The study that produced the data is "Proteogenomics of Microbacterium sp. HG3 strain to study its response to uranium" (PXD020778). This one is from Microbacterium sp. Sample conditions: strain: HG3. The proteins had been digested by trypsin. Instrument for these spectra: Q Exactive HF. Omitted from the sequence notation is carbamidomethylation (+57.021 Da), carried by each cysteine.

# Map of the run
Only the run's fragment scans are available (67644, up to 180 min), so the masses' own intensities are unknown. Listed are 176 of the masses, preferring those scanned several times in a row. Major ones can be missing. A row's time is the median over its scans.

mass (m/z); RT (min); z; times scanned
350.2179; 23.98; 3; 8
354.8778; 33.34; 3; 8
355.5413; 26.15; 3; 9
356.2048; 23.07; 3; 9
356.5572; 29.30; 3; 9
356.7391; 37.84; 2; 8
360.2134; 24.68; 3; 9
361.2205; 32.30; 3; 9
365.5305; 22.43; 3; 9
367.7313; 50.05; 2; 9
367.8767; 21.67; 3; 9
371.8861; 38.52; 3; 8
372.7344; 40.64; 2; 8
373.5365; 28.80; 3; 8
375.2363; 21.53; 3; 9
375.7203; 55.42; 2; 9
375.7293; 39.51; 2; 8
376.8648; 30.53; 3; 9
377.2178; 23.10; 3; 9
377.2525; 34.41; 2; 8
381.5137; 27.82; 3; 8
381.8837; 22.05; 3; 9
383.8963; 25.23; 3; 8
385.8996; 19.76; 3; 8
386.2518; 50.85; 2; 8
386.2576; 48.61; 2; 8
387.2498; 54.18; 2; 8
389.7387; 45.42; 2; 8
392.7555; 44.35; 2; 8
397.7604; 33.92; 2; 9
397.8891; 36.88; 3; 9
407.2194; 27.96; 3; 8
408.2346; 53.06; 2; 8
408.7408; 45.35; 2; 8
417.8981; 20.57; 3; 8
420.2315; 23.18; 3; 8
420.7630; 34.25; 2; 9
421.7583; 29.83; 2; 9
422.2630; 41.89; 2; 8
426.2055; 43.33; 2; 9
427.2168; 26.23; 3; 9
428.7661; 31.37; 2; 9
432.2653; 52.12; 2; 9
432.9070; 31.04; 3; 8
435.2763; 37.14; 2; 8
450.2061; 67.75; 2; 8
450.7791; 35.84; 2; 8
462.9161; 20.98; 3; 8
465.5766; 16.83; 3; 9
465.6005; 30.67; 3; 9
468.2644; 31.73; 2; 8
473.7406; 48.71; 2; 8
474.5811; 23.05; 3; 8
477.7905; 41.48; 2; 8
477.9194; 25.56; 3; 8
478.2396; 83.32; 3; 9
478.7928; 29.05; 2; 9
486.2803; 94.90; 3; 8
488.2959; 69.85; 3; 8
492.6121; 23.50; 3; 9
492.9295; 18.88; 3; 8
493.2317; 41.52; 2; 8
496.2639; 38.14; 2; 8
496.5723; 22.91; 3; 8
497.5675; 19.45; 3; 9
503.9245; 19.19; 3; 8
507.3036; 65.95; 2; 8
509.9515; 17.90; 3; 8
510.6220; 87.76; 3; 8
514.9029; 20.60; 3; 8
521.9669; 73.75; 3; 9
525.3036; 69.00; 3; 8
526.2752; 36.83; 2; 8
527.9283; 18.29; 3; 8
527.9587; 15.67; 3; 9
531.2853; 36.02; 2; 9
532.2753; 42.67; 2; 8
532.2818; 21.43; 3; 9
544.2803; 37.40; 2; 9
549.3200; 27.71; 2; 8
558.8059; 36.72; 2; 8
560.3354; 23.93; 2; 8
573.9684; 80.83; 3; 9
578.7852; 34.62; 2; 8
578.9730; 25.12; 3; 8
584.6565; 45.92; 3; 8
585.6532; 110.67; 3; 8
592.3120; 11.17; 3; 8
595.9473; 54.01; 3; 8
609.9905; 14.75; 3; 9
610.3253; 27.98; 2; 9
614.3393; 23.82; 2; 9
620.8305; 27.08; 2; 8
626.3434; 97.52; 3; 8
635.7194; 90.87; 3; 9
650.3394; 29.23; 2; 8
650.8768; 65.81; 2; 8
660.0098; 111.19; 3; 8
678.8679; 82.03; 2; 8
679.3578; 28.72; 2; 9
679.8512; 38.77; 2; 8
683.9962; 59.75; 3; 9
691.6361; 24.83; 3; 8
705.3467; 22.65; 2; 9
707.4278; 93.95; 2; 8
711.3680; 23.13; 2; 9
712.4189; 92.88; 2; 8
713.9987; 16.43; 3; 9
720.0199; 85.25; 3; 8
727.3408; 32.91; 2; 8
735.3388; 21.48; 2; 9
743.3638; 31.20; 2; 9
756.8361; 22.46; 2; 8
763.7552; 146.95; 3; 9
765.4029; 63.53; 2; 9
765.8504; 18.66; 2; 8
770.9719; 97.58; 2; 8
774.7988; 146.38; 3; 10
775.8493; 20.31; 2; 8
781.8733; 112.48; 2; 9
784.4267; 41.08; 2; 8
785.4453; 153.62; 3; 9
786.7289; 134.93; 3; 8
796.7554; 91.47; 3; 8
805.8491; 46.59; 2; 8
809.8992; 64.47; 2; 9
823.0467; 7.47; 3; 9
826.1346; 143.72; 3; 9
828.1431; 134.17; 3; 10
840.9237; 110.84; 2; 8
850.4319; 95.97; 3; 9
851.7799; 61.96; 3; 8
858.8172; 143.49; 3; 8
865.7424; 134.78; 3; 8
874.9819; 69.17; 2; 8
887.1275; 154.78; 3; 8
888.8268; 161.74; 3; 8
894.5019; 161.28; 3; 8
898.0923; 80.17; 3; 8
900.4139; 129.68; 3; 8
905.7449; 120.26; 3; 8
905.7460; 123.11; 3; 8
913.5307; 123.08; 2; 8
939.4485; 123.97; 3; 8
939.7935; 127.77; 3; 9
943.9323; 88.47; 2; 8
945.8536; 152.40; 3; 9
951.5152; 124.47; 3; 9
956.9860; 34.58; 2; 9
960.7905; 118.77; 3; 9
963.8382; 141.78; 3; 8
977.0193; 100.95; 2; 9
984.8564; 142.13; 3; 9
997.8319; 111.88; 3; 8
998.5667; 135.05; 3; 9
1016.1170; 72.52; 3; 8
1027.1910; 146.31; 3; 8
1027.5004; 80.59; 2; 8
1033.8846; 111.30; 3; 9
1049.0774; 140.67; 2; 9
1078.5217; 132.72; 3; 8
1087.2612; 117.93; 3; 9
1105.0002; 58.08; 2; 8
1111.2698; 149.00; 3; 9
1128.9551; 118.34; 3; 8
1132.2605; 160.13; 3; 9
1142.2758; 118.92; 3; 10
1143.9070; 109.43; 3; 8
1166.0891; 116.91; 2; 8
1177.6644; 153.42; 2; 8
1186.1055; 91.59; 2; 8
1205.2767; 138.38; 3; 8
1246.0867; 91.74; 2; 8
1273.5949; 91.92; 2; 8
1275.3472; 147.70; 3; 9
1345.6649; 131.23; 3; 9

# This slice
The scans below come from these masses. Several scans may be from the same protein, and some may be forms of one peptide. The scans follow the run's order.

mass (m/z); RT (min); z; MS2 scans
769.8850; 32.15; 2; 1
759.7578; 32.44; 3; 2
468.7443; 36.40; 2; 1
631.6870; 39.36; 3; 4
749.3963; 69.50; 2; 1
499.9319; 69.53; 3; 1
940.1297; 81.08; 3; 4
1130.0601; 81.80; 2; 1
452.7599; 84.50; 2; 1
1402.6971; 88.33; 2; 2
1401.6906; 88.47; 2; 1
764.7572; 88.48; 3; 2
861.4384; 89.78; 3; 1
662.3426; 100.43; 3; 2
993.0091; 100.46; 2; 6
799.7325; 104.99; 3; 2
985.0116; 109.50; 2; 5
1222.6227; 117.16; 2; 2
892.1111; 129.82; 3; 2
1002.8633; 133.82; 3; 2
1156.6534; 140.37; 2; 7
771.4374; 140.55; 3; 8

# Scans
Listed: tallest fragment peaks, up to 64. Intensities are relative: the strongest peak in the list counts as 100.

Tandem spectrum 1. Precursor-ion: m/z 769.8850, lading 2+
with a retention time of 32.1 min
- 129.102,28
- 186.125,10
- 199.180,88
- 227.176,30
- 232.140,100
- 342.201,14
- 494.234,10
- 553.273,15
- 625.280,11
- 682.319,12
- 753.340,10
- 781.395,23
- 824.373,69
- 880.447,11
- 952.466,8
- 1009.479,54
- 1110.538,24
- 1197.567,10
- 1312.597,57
Leading candidate: LIDSTGKAQMFDGR
Chance of being right: 0.99
Assigned peaks:
m/z 186.125: internal-GK
m/z 199.180: a(2)
m/z 227.176: b(2)
m/z 232.140: y(2)
m/z 342.201: b(3)
m/z 494.234: y(4)
m/z 625.280: y(5)
m/z 753.340: y(6)
m/z 824.373: y(7)
m/z 952.466: y(8)
m/z 1009.479: y(9)
m/z 1110.538: y(10)
m/z 1197.567: y(11)
m/z 1312.597: y(12)

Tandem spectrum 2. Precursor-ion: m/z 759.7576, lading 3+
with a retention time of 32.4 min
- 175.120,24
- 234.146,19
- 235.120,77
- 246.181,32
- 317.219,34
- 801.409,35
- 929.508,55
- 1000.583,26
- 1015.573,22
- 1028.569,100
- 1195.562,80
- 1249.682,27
Leading candidate: EVRDTSLKVPHGEQGTIIAVK
Chance of being right: 0.90
Assigned peaks:
m/z 235.120: internal-PH
m/z 246.181: y(2)
m/z 317.219: y(3)
m/z 801.409: b(7)
m/z 929.508: b(8)
m/z 1000.583: a(9)
m/z 1015.573: y(10)
m/z 1028.569: b(9)
m/z 1249.682: y(12)

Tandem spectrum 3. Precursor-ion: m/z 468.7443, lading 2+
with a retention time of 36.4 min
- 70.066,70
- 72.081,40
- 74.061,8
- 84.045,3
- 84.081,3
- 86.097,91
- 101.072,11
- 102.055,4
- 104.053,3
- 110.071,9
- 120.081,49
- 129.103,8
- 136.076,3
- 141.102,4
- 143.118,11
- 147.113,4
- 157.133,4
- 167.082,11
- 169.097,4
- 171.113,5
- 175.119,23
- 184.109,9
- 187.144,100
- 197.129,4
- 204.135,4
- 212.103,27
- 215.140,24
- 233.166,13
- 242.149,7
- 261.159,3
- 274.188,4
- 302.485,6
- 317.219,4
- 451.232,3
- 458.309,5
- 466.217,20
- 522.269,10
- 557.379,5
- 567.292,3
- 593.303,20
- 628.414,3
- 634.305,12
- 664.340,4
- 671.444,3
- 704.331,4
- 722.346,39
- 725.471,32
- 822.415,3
Leading candidate: TLEAAFER
Chance of being right: 0.99
Assigned peaks:
m/z 74.061: a(1)
m/z 84.045: E-H2O immonium
m/z 86.097: L/I immonium
m/z 102.055: E immonium
m/z 120.081: F immonium
m/z 175.119: y(1)
m/z 187.144: a(2)
m/z 197.129: b(2)-H2O
m/z 215.140: b(2)
m/z 451.232: y(3)
m/z 522.269: y(4)
m/z 593.303: y(5)
m/z 704.331: y(6)-H2O
m/z 722.346: y(6)

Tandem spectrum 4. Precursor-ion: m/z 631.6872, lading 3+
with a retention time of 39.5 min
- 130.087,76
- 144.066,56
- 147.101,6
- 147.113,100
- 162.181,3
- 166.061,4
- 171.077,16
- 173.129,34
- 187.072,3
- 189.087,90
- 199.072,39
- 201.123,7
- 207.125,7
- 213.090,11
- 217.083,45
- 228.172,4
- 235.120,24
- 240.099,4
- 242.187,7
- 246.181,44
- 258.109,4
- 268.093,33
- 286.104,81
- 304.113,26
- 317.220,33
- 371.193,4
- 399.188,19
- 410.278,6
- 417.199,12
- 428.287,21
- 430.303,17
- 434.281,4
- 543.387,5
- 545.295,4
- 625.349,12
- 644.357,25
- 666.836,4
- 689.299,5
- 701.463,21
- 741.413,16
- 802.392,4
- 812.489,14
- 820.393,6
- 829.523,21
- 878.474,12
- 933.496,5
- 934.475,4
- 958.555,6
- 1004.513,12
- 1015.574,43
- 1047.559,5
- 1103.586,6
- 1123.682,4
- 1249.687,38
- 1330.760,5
Compared with scan 2, this peptide measures about 384.21 Da lighter. Recurring here: that scan's y(2), y(3), y(10) and y(12). Shifted by that mass: that scan's b(7) to 417.199 (b(4) here), b(8) to 545.295 (b(5) here), b(9) to 644.357 (b(6) here).
Leading candidate: DTSLKVPHGEQGTIIAVK
Chance of being right: 0.99
Assigned peaks:
m/z 130.087: y(1)-NH3
m/z 147.113: y(1)
m/z 173.129: internal-SL-CO
m/z 187.072: internal-GE
m/z 189.087: a(2)
m/z 199.072: b(2)-H2O
m/z 201.123: internal-SL
m/z 207.125: internal-PH-CO
m/z 217.083: b(2)
m/z 228.172: y(2)-H2O
m/z 235.120: internal-PH
m/z 240.099: internal-EQ-H2O
m/z 242.187: internal-LK
m/z 246.181: y(2)
m/z 258.109: internal-EQ
m/z 286.104: b(3)-H2O
m/z 304.113: b(3)
m/z 317.220: y(3)
m/z 399.188: b(4)-H2O
m/z 417.199: b(4)
m/z 428.287: internal-SLKV
m/z 430.303: y(4)
m/z 543.387: y(5)
m/z 545.295: b(5)
m/z 625.349: y(12)²⁺
m/z 644.357: b(6)
m/z 666.836: b(13)-H2O²⁺
m/z 701.463: y(7)
m/z 741.413: b(7)
m/z 812.489: y(8)-NH3
m/z 829.523: y(8)
m/z 878.474: b(8)
m/z 958.555: y(9)
m/z 1015.574: y(10)
m/z 1249.687: y(12)
m/z 1330.760: y(13)-H2O

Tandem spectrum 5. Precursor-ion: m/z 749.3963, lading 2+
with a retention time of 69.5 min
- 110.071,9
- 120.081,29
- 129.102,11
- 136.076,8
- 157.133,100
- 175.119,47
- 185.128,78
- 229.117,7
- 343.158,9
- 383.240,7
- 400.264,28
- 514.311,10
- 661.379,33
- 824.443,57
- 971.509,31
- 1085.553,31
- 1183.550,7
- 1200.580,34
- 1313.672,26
Leading candidate: ALLDNFYFNPKR
Chance of being right: 0.99
Assigned peaks:
m/z 120.081: F immonium
m/z 136.076: Y immonium
m/z 157.133: a(2)
m/z 175.119: y(1)
m/z 185.128: b(2)
m/z 229.117: internal-LD
m/z 383.240: y(3)-NH3
m/z 400.264: y(3)
m/z 514.311: y(4)
m/z 661.379: y(5)
m/z 824.443: y(6)
m/z 971.509: y(7)
m/z 1085.553: y(8)
m/z 1183.550: y(9)-NH3
m/z 1200.580: y(9)
m/z 1313.672: y(10)

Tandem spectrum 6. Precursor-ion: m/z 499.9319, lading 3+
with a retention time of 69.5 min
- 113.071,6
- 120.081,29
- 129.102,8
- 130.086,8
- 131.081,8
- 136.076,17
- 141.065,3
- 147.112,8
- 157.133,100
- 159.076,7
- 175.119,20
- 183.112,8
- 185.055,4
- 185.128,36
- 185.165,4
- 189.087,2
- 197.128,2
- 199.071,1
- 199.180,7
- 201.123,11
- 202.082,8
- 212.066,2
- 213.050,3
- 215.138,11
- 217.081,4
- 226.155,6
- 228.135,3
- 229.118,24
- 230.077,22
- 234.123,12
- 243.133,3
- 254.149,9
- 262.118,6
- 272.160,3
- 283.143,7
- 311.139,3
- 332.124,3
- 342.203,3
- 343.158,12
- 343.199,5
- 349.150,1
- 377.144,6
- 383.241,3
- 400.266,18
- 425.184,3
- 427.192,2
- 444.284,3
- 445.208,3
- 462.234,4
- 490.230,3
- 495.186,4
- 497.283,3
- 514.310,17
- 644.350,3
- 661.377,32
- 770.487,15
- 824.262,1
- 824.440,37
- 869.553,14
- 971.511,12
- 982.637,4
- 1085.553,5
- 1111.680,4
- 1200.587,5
The same neutral mass as scan 5, in a different charge state and at about the same time. Recurring here: scan 5's y(1), y(3), y(4), y(5), y(6), y(7), y(8) and y(9).
Leading candidate: ALLDNFYFNPKR
Chance of being right: 0.99
Assigned peaks:
m/z 120.081: F immonium
m/z 136.076: Y immonium
m/z 157.133: a(2)
m/z 175.119: y(1)
m/z 185.128: b(2)
m/z 201.123: internal-LD-CO
m/z 202.082: internal-DN-CO
m/z 226.155: internal-PK
m/z 229.118: internal-LD
m/z 230.077: internal-DN
m/z 234.123: internal-NF-CO
m/z 262.118: internal-NF
m/z 283.143: internal-FY-CO
m/z 311.139: internal-FY
m/z 342.203: internal-LLD
m/z 343.158: internal-LDN
m/z 377.144: internal-DNF
m/z 383.241: y(3)-NH3
m/z 400.266: y(3)
m/z 425.184: internal-NFY
m/z 490.230: internal-LDNF
m/z 497.283: y(4)-NH3
m/z 514.310: y(4)
m/z 644.350: y(5)-NH3
m/z 661.377: y(5)
m/z 824.440: y(6)
m/z 971.511: y(7)
m/z 1085.553: y(8)
m/z 1200.587: y(9)

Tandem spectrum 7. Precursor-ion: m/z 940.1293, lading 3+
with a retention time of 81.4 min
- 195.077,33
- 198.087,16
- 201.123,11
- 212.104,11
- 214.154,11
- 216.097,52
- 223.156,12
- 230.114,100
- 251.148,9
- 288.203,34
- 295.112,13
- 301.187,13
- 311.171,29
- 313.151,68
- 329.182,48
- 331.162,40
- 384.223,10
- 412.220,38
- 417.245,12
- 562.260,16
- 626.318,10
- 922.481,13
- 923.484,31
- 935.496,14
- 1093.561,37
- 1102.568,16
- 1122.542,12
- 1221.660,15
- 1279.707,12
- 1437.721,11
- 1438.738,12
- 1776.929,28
Leading candidate: TQTVFM[+15.9949]GDFPLQTDKGTFIINGSER
Chance of being right: 0.90
Assigned peaks:
m/z 201.123: internal-TV
m/z 212.104: b(2)-H2O
m/z 216.097: y(4)-NH3²⁺
m/z 230.114: b(2)
m/z 295.112: internal-FM[+15.9949]
m/z 311.171: internal-QTV-H2O
m/z 313.151: b(3)-H2O
m/z 329.182: internal-QTV
m/z 331.162: b(3)
m/z 412.220: b(4)-H2O
m/z 562.260: y(5)
m/z 935.496: y(8)
m/z 1093.561: y(10)
m/z 1221.660: y(11)

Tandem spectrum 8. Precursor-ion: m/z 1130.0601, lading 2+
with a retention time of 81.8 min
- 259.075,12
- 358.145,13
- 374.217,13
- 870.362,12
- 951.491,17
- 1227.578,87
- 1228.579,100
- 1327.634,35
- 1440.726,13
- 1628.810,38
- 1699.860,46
Leading candidate: QM[+15.9949]VSVATSLVPFLEHDDAQR
Chance of being right: 0.60
Assigned peaks:
m/z 259.075: b(2)-NH3
m/z 358.145: b(3)-NH3
m/z 374.217: y(3)
m/z 870.362: y(7)
m/z 1227.578: y(10)
m/z 1228.579: y(10)+i

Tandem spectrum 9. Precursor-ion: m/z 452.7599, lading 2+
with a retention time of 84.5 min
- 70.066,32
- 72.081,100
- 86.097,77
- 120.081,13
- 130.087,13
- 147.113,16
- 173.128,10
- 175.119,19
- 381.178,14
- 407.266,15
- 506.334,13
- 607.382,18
Leading candidate: [-17.0265]-QSVTVFLK
Chance of being right: 0.99
Assigned peaks:
m/z 72.081: V immonium
m/z 86.097: L/I immonium
m/z 120.081: F immonium
m/z 130.087: y(1)-NH3
m/z 147.113: y(1)
m/z 381.178: b(4)-H2O
m/z 407.266: y(3)
m/z 506.334: y(4)
m/z 607.382: y(5)

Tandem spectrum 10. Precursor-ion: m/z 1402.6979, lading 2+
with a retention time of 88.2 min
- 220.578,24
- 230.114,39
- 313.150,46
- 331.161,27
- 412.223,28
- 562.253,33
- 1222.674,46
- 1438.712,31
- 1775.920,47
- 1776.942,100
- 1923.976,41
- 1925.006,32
Leading candidate: TQTVFMGDFPLQTDKGTFIINGSER via the M+2 peak
Chance of being right: 0.45
Alternative assignments: TQTVFMGDFPLQTDKGTFIIN[+0.9840]GSER via the M+1 peak - 0.15
Assigned peaks for the leading candidate:
m/z 230.114: b(2)
m/z 313.150: b(3)-H2O
m/z 331.161: b(3)
m/z 412.223: b(4)-H2O
m/z 562.253: y(5)
m/z 1775.920: y(16)

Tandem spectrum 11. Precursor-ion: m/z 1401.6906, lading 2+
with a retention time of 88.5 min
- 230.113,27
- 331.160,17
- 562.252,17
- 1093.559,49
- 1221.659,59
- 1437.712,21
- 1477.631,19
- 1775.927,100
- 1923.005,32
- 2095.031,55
Relative to scan 7, the neutral mass is about 16.00 Da lighter. Recurring here: scan 7's b(2), b(3), y(5), y(10) and y(11).
Leading candidate: TQTVFMGDFPLQTDKGTFIINGSER
Chance of being right: 0.90
Assigned peaks:
m/z 230.113: b(2)
m/z 331.160: b(3)
m/z 562.252: y(5)
m/z 1093.559: y(10)
m/z 1221.659: y(11)
m/z 1437.712: y(13)
m/z 1775.927: y(16)
m/z 1923.005: y(17)
m/z 2095.031: y(19)

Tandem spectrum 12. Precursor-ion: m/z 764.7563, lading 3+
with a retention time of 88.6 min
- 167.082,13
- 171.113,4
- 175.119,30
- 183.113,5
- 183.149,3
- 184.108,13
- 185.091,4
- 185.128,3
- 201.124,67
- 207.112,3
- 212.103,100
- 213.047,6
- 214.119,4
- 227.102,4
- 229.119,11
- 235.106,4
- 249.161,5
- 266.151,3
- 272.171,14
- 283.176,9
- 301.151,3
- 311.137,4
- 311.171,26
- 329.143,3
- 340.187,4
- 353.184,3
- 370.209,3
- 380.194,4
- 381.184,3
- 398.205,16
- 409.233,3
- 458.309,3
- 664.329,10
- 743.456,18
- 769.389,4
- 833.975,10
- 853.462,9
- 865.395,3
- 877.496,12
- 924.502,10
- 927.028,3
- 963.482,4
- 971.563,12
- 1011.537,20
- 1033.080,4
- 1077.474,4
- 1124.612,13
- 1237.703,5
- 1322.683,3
Leading candidate: DLPNVSPELLKDLDERGIIR
Chance of being right: 0.90
Assigned peaks:
m/z 175.119: y(1)
m/z 201.124: a(2)
m/z 229.119: b(2)
m/z 301.151: internal-NVS
m/z 311.171: internal-PNV
m/z 340.187: internal-PEL
m/z 398.205: internal-PNVS
m/z 458.309: y(4)
m/z 743.456: y(6)
m/z 833.975: y(14)²⁺
m/z 877.496: y(15)²⁺
m/z 927.028: y(16)²⁺
m/z 971.563: y(8)

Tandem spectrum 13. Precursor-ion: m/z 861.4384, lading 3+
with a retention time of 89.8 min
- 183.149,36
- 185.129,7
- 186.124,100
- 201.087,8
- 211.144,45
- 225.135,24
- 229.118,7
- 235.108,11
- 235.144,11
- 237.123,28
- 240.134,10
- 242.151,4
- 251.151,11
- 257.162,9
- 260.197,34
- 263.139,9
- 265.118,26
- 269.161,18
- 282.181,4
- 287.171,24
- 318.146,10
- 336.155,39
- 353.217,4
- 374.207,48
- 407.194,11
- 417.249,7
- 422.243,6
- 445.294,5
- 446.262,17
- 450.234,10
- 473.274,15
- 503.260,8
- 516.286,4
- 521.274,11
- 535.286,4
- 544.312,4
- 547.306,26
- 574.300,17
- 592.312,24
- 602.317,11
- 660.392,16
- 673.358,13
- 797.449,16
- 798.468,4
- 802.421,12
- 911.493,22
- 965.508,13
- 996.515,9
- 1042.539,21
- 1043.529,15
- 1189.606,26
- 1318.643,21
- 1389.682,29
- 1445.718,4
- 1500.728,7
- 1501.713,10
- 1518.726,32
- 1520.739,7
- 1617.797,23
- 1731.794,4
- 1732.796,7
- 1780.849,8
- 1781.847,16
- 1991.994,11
Leading candidate: GKTYAAPLYVEAEFMNHLTGEIK
Chance of being right: 0.99
Assigned peaks:
m/z 183.149: internal-PL-CO
m/z 186.124: b(2)
m/z 201.087: internal-EA
m/z 211.144: internal-PL
m/z 229.118: internal-VE
m/z 235.108: internal-YA
m/z 235.144: internal-YV-CO
m/z 237.123: internal-TY-CO
m/z 240.134: internal-AAP
m/z 251.151: internal-HL
m/z 260.197: y(2)
m/z 263.139: internal-YV
m/z 265.118: internal-TY
m/z 269.161: b(3)-H2O
m/z 282.181: internal-APL
m/z 287.171: b(3)
m/z 318.146: internal-TYA-H2O
m/z 336.155: internal-TYA
m/z 353.217: internal-AAPL
m/z 374.207: internal-PLY
m/z 407.194: internal-TYAA
m/z 446.262: y(4)
m/z 450.234: b(4)
m/z 473.274: internal-PLYV
m/z 503.260: b(5)-H2O
m/z 521.274: b(5)
m/z 547.306: y(5)
m/z 574.300: b(6)-H2O
m/z 592.312: b(6)
m/z 602.317: internal-PLYVE
m/z 660.392: y(6)
m/z 673.358: internal-PLYVEA
m/z 797.449: y(7)
m/z 911.493: y(8)
m/z 965.508: b(9)
m/z 1042.539: y(9)
m/z 1189.606: y(10)
m/z 1318.643: y(11)
m/z 1389.682: y(12)
m/z 1500.728: y(13)-H2O
m/z 1501.713: y(13)-NH3
m/z 1518.726: y(13)
m/z 1617.797: y(14)
m/z 1780.849: y(15)
m/z 1781.847: y(15)+i

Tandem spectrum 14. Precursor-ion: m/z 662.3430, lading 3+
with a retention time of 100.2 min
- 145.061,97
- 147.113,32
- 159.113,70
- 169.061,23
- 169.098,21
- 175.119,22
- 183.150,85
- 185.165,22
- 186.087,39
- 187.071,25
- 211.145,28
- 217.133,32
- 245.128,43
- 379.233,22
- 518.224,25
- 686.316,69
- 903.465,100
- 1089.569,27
Leading candidate: SGEPFPAPISVGYM[+15.9949]YILK
Chance of being right: 0.90
Assigned peaks:
m/z 145.061: b(2)
m/z 147.113: y(1)
m/z 169.061: internal-GE-H2O
m/z 169.098: internal-PA
m/z 183.150: internal-PI-CO
m/z 187.071: internal-GE
m/z 211.145: internal-PI
m/z 217.133: internal-PF-CO
m/z 245.128: internal-PF
m/z 379.233: internal-PAPI
m/z 518.224: b(5)
m/z 686.316: b(7)
m/z 903.465: y(7)
m/z 1089.569: y(9)

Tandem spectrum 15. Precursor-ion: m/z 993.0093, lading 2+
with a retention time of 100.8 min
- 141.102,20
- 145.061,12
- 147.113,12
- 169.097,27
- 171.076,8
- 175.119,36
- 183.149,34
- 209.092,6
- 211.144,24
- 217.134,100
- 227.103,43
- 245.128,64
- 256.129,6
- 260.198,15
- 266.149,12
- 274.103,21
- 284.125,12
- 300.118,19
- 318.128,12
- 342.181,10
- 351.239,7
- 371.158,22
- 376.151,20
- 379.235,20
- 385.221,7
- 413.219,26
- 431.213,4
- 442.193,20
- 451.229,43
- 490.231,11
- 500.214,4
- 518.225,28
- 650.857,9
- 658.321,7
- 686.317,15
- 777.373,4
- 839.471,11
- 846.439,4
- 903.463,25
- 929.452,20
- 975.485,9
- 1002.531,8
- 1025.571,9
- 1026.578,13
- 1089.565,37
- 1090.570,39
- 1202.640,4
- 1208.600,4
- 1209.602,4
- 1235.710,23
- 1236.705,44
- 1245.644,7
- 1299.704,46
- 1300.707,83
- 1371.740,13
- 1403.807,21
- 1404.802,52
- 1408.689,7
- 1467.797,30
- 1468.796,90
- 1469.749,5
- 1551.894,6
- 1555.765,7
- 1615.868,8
Same neutral mass as scan 14, in a different charge state. Recurring here: scan 14's b(2), b(5), b(7), y(1), y(7) and y(9).
Leading candidate: SGEPFPAPISVGYM[+15.9949]YILK
Chance of being right: 0.99
Assigned peaks:
m/z 145.061: b(2)
m/z 147.113: y(1)
m/z 260.198: y(2)
m/z 266.149: internal-PAP
m/z 274.103: b(3)
m/z 284.125: internal-GEP
m/z 342.181: internal-PFP
m/z 371.158: b(4)
m/z 379.235: internal-PAPI
m/z 413.219: internal-PFPA
m/z 490.231: a(5)
m/z 500.214: b(5)-H2O
m/z 518.225: b(5)
m/z 658.321: a(7)
m/z 686.317: b(7)
m/z 839.471: y(7)-CH4SO
m/z 846.439: y(6)
m/z 903.463: y(7)
m/z 1002.531: y(8)
m/z 1025.571: y(9)-CH4SO
m/z 1089.565: y(9)
m/z 1090.570: y(9)+i
m/z 1202.640: y(10)
m/z 1235.710: y(11)-CH4SO
m/z 1299.704: y(11)
m/z 1467.797: y(13)

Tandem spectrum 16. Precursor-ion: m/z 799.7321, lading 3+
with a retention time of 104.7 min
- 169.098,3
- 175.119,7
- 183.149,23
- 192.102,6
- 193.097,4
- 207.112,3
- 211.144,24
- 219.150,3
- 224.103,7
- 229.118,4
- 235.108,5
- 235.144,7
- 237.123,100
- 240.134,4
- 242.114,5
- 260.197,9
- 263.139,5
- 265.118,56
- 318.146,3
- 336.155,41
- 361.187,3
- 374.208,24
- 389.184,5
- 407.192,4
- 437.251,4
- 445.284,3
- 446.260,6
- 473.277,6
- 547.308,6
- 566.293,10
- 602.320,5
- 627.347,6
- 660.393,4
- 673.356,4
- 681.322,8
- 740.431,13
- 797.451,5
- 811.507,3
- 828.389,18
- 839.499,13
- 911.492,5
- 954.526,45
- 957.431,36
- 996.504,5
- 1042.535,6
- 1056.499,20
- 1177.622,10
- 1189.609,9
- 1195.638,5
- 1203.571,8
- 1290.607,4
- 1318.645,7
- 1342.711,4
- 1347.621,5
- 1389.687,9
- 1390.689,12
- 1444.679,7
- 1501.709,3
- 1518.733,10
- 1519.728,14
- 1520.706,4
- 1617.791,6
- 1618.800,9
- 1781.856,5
Against scan 13, this peptide measures about 185.12 Da lighter. The peaks in common include that scan's y(7), y(8), y(9), y(10), y(11), y(12), y(13) and y(14). Shifted by that mass: scan 13's b(4) to 265.118 (b(2) here), b(5) to 336.155 (b(3) here), b(6) to 407.192 (b(4) here).
Leading candidate: TYAAPLYVEAEFMNHLTGEIK
Chance of being right: 0.99
Assigned peaks:
m/z 169.098: internal-AP
m/z 183.149: internal-PL-CO
m/z 207.112: internal-YA-CO
m/z 211.144: internal-PL
m/z 229.118: internal-VE
m/z 235.108: internal-YA
m/z 235.144: internal-YV-CO
m/z 237.123: a(2)
m/z 240.134: internal-AAP
m/z 260.197: y(2)
m/z 263.139: internal-YV
m/z 265.118: b(2)
m/z 318.146: b(3)-H2O
m/z 336.155: b(3)
m/z 374.208: internal-PLY
m/z 389.184: b(4)-H2O
m/z 407.192: b(4)
m/z 446.260: y(4)
m/z 473.277: internal-PLYV
m/z 547.308: y(5)
m/z 602.320: internal-PLYVE
m/z 660.393: y(6)
m/z 673.356: internal-PLYVEA
m/z 797.451: y(7)
m/z 911.492: y(8)
m/z 1042.535: y(9)
m/z 1189.609: y(10)
m/z 1318.645: y(11)
m/z 1389.687: y(12)
m/z 1390.689: y(12)+i
m/z 1501.709: y(13)-NH3
m/z 1518.733: y(13)
m/z 1519.728: y(13)+i
m/z 1617.791: y(14)
m/z 1618.800: y(14)+i
Looks chimeric with: ERVELLVDPGSFVEFDEYVR, charge 3, m/z 800.07; its peaks: y(1) 175.119, y(3) 437.251, y(4) 566.293, b(5) 627.347, y(5) 681.322, b(6) 740.431, y(6) 828.389, b(7) 839.499, b(8) 954.526, y(7) 957.431, y(8) 1056.499, b(11) 1195.638, y(9) 1203.571, y(10) 1290.607, y(11) 1347.621, y(12) 1444.679

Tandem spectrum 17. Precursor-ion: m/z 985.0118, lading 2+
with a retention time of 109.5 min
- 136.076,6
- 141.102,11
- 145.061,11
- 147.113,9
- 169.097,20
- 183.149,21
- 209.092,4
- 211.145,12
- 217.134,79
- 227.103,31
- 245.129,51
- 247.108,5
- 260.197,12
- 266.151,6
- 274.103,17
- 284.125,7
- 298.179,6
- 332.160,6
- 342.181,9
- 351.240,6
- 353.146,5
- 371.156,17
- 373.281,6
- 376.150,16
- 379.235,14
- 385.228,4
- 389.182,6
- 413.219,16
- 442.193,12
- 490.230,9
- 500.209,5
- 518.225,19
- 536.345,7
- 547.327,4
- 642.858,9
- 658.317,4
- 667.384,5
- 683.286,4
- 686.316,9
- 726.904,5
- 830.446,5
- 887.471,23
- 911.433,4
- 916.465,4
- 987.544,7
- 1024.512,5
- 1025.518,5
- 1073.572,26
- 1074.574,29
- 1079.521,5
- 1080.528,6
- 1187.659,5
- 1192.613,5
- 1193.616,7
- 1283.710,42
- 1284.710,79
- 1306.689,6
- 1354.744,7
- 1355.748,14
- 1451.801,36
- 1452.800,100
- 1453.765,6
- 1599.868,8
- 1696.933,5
Relative to scan 15, the neutral mass is about 16.00 Da lighter. Shared peaks include scan 15's b(2), b(3), b(4), b(5), b(7), y(1) and y(2). Shifted by that mass: that scan's y(6) to 830.446, y(7) to 887.471, y(9) to 1073.572, y(11) to 1283.710, y(13) to 1451.801.
Leading candidate: SGEPFPAPISVGYMYILK
Chance of being right: 0.99
Assigned peaks:
m/z 136.076: Y immonium
m/z 145.061: b(2)
m/z 147.113: y(1)
m/z 260.197: y(2)
m/z 266.151: internal-PAP
m/z 274.103: b(3)
m/z 284.125: internal-GEP
m/z 298.179: internal-PIS
m/z 342.181: internal-PFP
m/z 353.146: b(4)-H2O
m/z 371.156: b(4)
m/z 373.281: y(3)
m/z 379.235: internal-PAPI
m/z 413.219: internal-PFPA
m/z 490.230: a(5)
m/z 518.225: b(5)
m/z 536.345: y(4)
m/z 658.317: a(7)
m/z 667.384: y(5)
m/z 686.316: b(7)
m/z 830.446: y(6)
m/z 887.471: y(7)
m/z 1073.572: y(9)
m/z 1074.574: y(9)+i
m/z 1283.710: y(11)
m/z 1354.744: y(12)
m/z 1451.801: y(13)

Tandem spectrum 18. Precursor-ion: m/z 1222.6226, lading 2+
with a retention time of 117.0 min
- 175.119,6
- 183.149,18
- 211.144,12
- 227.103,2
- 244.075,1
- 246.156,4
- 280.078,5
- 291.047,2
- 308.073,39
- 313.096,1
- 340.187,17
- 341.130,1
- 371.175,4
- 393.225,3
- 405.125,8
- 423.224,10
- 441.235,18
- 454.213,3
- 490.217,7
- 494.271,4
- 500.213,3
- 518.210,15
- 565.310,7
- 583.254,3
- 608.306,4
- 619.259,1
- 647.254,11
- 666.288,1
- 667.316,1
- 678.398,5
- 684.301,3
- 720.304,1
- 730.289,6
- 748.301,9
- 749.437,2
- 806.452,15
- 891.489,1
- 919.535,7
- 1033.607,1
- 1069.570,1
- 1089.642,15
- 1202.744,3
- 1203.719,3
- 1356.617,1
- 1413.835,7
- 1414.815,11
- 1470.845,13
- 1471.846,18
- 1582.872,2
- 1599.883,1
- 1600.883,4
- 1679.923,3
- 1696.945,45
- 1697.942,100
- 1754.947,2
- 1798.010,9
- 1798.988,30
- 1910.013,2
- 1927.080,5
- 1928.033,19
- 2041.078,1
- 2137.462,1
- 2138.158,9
Leading candidate: M[+15.9949]CPIETPEGPNIGLIGALATFAR
Chance of being right: 0.99
Assigned peaks:
m/z 175.119: y(1)
m/z 183.149: internal-PI-CO
m/z 211.144: internal-PI
m/z 227.103: internal-PE
m/z 244.075: b(2)-CH4SO
m/z 246.156: y(2)
m/z 280.078: a(2)
m/z 308.073: b(2)
m/z 340.187: internal-PIE
m/z 341.130: b(3)-CH4SO
m/z 371.175: internal-CPI
m/z 393.225: y(3)
m/z 405.125: b(3)
m/z 441.235: internal-PIET
m/z 454.213: b(4)-CH4SO
m/z 490.217: a(4)
m/z 494.271: y(4)
m/z 518.210: b(4)
m/z 565.310: y(5)
m/z 583.254: b(5)-CH4SO
m/z 608.306: internal-PEGPNI
m/z 619.259: a(5)
m/z 647.254: b(5)
m/z 678.398: y(6)
m/z 684.301: b(6)-CH4SO
m/z 720.304: a(6)
m/z 730.289: b(6)-H2O
m/z 748.301: b(6)
m/z 749.437: y(7)
m/z 806.452: y(8)
m/z 919.535: y(9)
m/z 1089.642: y(11)
m/z 1413.835: y(14)
m/z 1470.845: y(15)
m/z 1471.846: y(15)+i
m/z 1582.872: y(16)-NH3
m/z 1599.883: y(16)
m/z 1679.923: y(17)-NH3
m/z 1696.945: y(17)
m/z 1910.013: y(19)-NH3

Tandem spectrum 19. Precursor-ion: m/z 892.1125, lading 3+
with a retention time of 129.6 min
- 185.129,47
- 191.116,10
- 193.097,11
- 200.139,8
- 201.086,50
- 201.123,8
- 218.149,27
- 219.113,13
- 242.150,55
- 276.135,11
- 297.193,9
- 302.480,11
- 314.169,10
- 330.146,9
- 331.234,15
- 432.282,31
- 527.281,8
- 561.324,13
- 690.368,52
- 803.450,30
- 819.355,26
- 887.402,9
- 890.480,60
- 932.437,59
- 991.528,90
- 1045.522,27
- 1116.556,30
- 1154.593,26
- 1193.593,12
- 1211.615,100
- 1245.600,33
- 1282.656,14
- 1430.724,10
Leading candidate: ALGMTSEEILAEFAGYTSIEETLAK
Chance of being right: 0.99
Assigned peaks:
m/z 185.129: b(2)
m/z 191.116: internal-FA-CO
m/z 200.139: y(2)-H2O
m/z 201.086: internal-AE
m/z 201.123: y(2)-NH3
m/z 218.149: y(2)
m/z 219.113: internal-FA
m/z 242.150: b(3)
m/z 276.135: internal-FAG
m/z 314.169: internal-LAE
m/z 331.234: y(3)
m/z 432.282: y(4)
m/z 561.324: y(5)
m/z 690.368: y(6)
m/z 803.450: y(7)
m/z 819.355: b(8)
m/z 890.480: y(8)
m/z 932.437: b(9)
m/z 991.528: y(9)
m/z 1045.522: b(10)
m/z 1116.556: b(11)
m/z 1154.593: y(10)
m/z 1193.593: y(11)-H2O
m/z 1211.615: y(11)
m/z 1245.600: b(12)
m/z 1282.656: y(12)

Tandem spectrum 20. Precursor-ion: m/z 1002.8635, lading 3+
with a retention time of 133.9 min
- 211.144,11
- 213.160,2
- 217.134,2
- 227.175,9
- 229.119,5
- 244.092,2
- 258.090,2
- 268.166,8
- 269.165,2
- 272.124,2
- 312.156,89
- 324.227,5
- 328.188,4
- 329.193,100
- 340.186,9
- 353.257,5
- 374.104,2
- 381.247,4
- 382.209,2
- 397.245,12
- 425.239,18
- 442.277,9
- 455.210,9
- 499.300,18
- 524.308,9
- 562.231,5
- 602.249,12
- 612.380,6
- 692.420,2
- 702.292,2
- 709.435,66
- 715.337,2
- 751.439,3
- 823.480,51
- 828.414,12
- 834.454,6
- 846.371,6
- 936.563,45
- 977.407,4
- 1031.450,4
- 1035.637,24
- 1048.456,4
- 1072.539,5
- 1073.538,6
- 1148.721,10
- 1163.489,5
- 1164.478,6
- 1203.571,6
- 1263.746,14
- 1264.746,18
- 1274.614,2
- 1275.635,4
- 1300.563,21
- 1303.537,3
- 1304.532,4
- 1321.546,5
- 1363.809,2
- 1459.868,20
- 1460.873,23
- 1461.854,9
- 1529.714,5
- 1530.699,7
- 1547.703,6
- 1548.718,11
Leading candidate: ILPIEDM[+15.9949]PFMADGTPVDIVLNPLGIPGR
Chance of being right: 0.99
Assigned peaks:
m/z 211.144: internal-LP
m/z 213.160: internal-IV
m/z 227.175: b(2)
m/z 229.119: internal-DI
m/z 244.092: internal-ADG
m/z 268.166: internal-PLG
m/z 312.156: internal-PVD
m/z 324.227: b(3)
m/z 328.188: internal-VDI
m/z 329.193: y(3)
m/z 340.186: internal-PIE
m/z 381.247: internal-PLGI
m/z 382.209: internal-NPLG
m/z 425.239: internal-PVDI
m/z 442.277: y(4)
m/z 455.210: internal-PIED
m/z 499.300: y(5)
m/z 524.308: internal-PVDIV
m/z 562.231: internal-PFMAD
m/z 602.249: internal-PIEDM[+15.9949]
m/z 612.380: y(6)
m/z 709.435: y(7)
m/z 823.480: y(8)
m/z 828.414: b(7)
m/z 936.563: y(9)
m/z 1035.637: y(10)
m/z 1072.539: b(9)
m/z 1073.538: b(9)+i
m/z 1148.721: y(11)
m/z 1203.571: b(10)
m/z 1263.746: y(12)
m/z 1264.746: y(12)+i
m/z 1274.614: b(11)
m/z 1459.868: y(14)
m/z 1460.873: y(14)+i
m/z 1529.714: b(14)-H2O
m/z 1547.703: b(14)
m/z 1548.718: b(14)+i

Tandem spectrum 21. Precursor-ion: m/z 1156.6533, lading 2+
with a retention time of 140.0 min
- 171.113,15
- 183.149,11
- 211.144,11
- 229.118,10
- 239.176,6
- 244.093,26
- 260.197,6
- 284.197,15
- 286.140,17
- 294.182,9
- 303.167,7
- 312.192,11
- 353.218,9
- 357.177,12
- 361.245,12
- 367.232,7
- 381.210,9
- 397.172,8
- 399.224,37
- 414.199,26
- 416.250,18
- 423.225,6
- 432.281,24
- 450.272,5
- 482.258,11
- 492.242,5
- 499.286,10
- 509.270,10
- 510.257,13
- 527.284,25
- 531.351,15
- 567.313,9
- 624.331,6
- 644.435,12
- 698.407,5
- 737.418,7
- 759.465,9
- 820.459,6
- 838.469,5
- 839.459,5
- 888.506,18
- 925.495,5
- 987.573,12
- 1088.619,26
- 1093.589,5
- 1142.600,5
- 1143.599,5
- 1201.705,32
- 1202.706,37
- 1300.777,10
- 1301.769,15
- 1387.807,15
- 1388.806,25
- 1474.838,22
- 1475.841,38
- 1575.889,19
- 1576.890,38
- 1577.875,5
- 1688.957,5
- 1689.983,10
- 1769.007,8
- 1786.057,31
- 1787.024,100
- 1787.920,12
Leading candidate: LGLDQPLTSSVLTVEDIVATIK
Chance of being right: 0.99
Assigned peaks:
m/z 171.113: b(2)
m/z 183.149: internal-PL-CO
m/z 211.144: internal-PL
m/z 229.118: internal-LD
m/z 244.093: internal-DQ
m/z 260.197: y(2)
m/z 284.197: b(3)
m/z 286.140: internal-GLD
m/z 294.182: internal-PLT-H2O
m/z 312.192: internal-PLT
m/z 357.177: internal-LDQ
m/z 361.245: y(3)
m/z 381.210: b(4)-H2O
m/z 399.224: b(4)
m/z 414.199: internal-GLDQ
m/z 432.281: y(4)
m/z 499.286: a(5)
m/z 509.270: b(5)-H2O
m/z 510.257: b(5)-NH3
m/z 527.284: b(5)
m/z 531.351: y(5)
m/z 624.331: b(6)
m/z 644.435: y(6)
m/z 737.418: b(7)
m/z 759.465: y(7)
m/z 820.459: b(8)-H2O
m/z 838.469: b(8)
m/z 888.506: y(8)
m/z 925.495: b(9)
m/z 987.573: y(9)
m/z 1088.619: y(10)
m/z 1093.589: b(11)-H2O
m/z 1201.705: y(11)
m/z 1202.706: y(11)+i
m/z 1300.777: y(12)
m/z 1387.807: y(13)
m/z 1388.806: y(13)+i
m/z 1474.838: y(14)
m/z 1475.841: y(14)+i
m/z 1575.889: y(15)
m/z 1688.957: y(16)
m/z 1769.007: y(17)-NH3

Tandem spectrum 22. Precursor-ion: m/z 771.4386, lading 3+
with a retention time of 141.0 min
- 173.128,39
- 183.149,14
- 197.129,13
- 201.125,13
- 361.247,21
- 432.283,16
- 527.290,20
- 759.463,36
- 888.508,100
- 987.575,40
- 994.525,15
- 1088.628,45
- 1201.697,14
The same neutral mass as scan 21, at another charge. Shared peaks include scan 21's b(5), y(3), y(4), y(7), y(8), y(9), y(10) and y(11).
Leading candidate: LGLDQPLTSSVLTVEDIVATIK
Chance of being right: 0.90
Assigned peaks:
m/z 173.128: internal-TV-CO
m/z 201.125: internal-TV
m/z 361.247: y(3)
m/z 432.283: y(4)
m/z 527.290: b(5)
m/z 759.463: y(7)
m/z 888.508: y(8)
m/z 987.575: y(9)
m/z 994.525: b(10)-H2O
m/z 1088.628: y(10)
m/z 1201.697: y(11)

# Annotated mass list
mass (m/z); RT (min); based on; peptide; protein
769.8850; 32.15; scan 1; LIDSTGKAQMFDGR; DNA-directed RNA polymerase subunit beta (A0ACD4B8C8)
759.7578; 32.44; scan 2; EVRDTSLKVPHGEQGTIIAVK; DNA-directed RNA polymerase subunit beta (A0ACD4B8C8)
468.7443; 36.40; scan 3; TLEAAFER; -
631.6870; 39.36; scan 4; DTSLKVPHGEQGTIIAVK; DNA-directed RNA polymerase subunit beta (A0ACD4B8C8)
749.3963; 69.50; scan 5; ALLDNFYFNPKR; DNA-directed RNA polymerase subunit beta (A0ACD4B8C8)
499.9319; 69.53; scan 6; ALLDNFYFNPKR; DNA-directed RNA polymerase subunit beta (A0ACD4B8C8)
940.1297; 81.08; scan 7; TQTVFM[+15.9949]GDFPLQTDKGTFIINGSER; DNA-directed RNA polymerase subunit beta (A0ACD4B8C8)
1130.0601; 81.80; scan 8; QM[+15.9949]VSVATSLVPFLEHDDAQR (uncertain); DNA-directed RNA polymerase subunit beta (A0ACD4B8C8), if the peptide is right
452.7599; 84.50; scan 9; [-17.0265]-QSVTVFLK; DNA-directed RNA polymerase subunit beta (A0ACD4B8C8)
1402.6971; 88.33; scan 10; TQTVFMGDFPLQTDKGTFIINGSER via the M+2 peak (only a guess); DNA-directed RNA polymerase subunit beta (A0ACD4B8C8), if the peptide is right
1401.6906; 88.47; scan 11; TQTVFMGDFPLQTDKGTFIINGSER; DNA-directed RNA polymerase subunit beta (A0ACD4B8C8)
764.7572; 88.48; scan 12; DLPNVSPELLKDLDERGIIR; DNA-directed RNA polymerase subunit beta (A0ACD4B8C8)
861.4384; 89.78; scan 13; GKTYAAPLYVEAEFMNHLTGEIK; DNA-directed RNA polymerase subunit beta (A0ACD4B8C8)
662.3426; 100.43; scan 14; SGEPFPAPISVGYM[+15.9949]YILK; DNA-directed RNA polymerase subunit beta (A0ACD4B8C8)
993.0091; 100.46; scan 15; SGEPFPAPISVGYM[+15.9949]YILK; DNA-directed RNA polymerase subunit beta (A0ACD4B8C8)
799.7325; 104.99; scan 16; TYAAPLYVEAEFMNHLTGEIK; DNA-directed RNA polymerase subunit beta (A0ACD4B8C8)
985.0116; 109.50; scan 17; SGEPFPAPISVGYMYILK; DNA-directed RNA polymerase subunit beta (A0ACD4B8C8)
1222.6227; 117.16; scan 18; M[+15.9949]CPIETPEGPNIGLIGALATFAR; DNA-directed RNA polymerase subunit beta (A0ACD4B8C8)
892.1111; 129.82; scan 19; ALGMTSEEILAEFAGYTSIEETLAK; DNA-directed RNA polymerase subunit beta (A0ACD4B8C8)
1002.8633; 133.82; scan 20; ILPIEDM[+15.9949]PFMADGTPVDIVLNPLGIPGR; DNA-directed RNA polymerase subunit beta (A0ACD4B8C8)
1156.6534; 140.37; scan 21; LGLDQPLTSSVLTVEDIVATIK; DNA-directed RNA polymerase subunit beta (A0ACD4B8C8)
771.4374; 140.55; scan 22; LGLDQPLTSSVLTVEDIVATIK; DNA-directed RNA polymerase subunit beta (A0ACD4B8C8)

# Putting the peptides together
- Scans 1, 2, 4, 5, 6, 7, 9, 11, 12, 13, 14, 15, 16, 17, 18, 19, 20, 21 and 22: 14 peptides of DNA-directed RNA polymerase subunit beta (NMQ05_03935, A0ACD4B8C8, Microbacterium maritypicum). These scans cover residues 114-161, 220-252, 282-293, 308-329, 473-495, 764-783, 823-843, 891-918 and 991-1022 of its 1167 residues. Scans 8 and 10 may belong here too.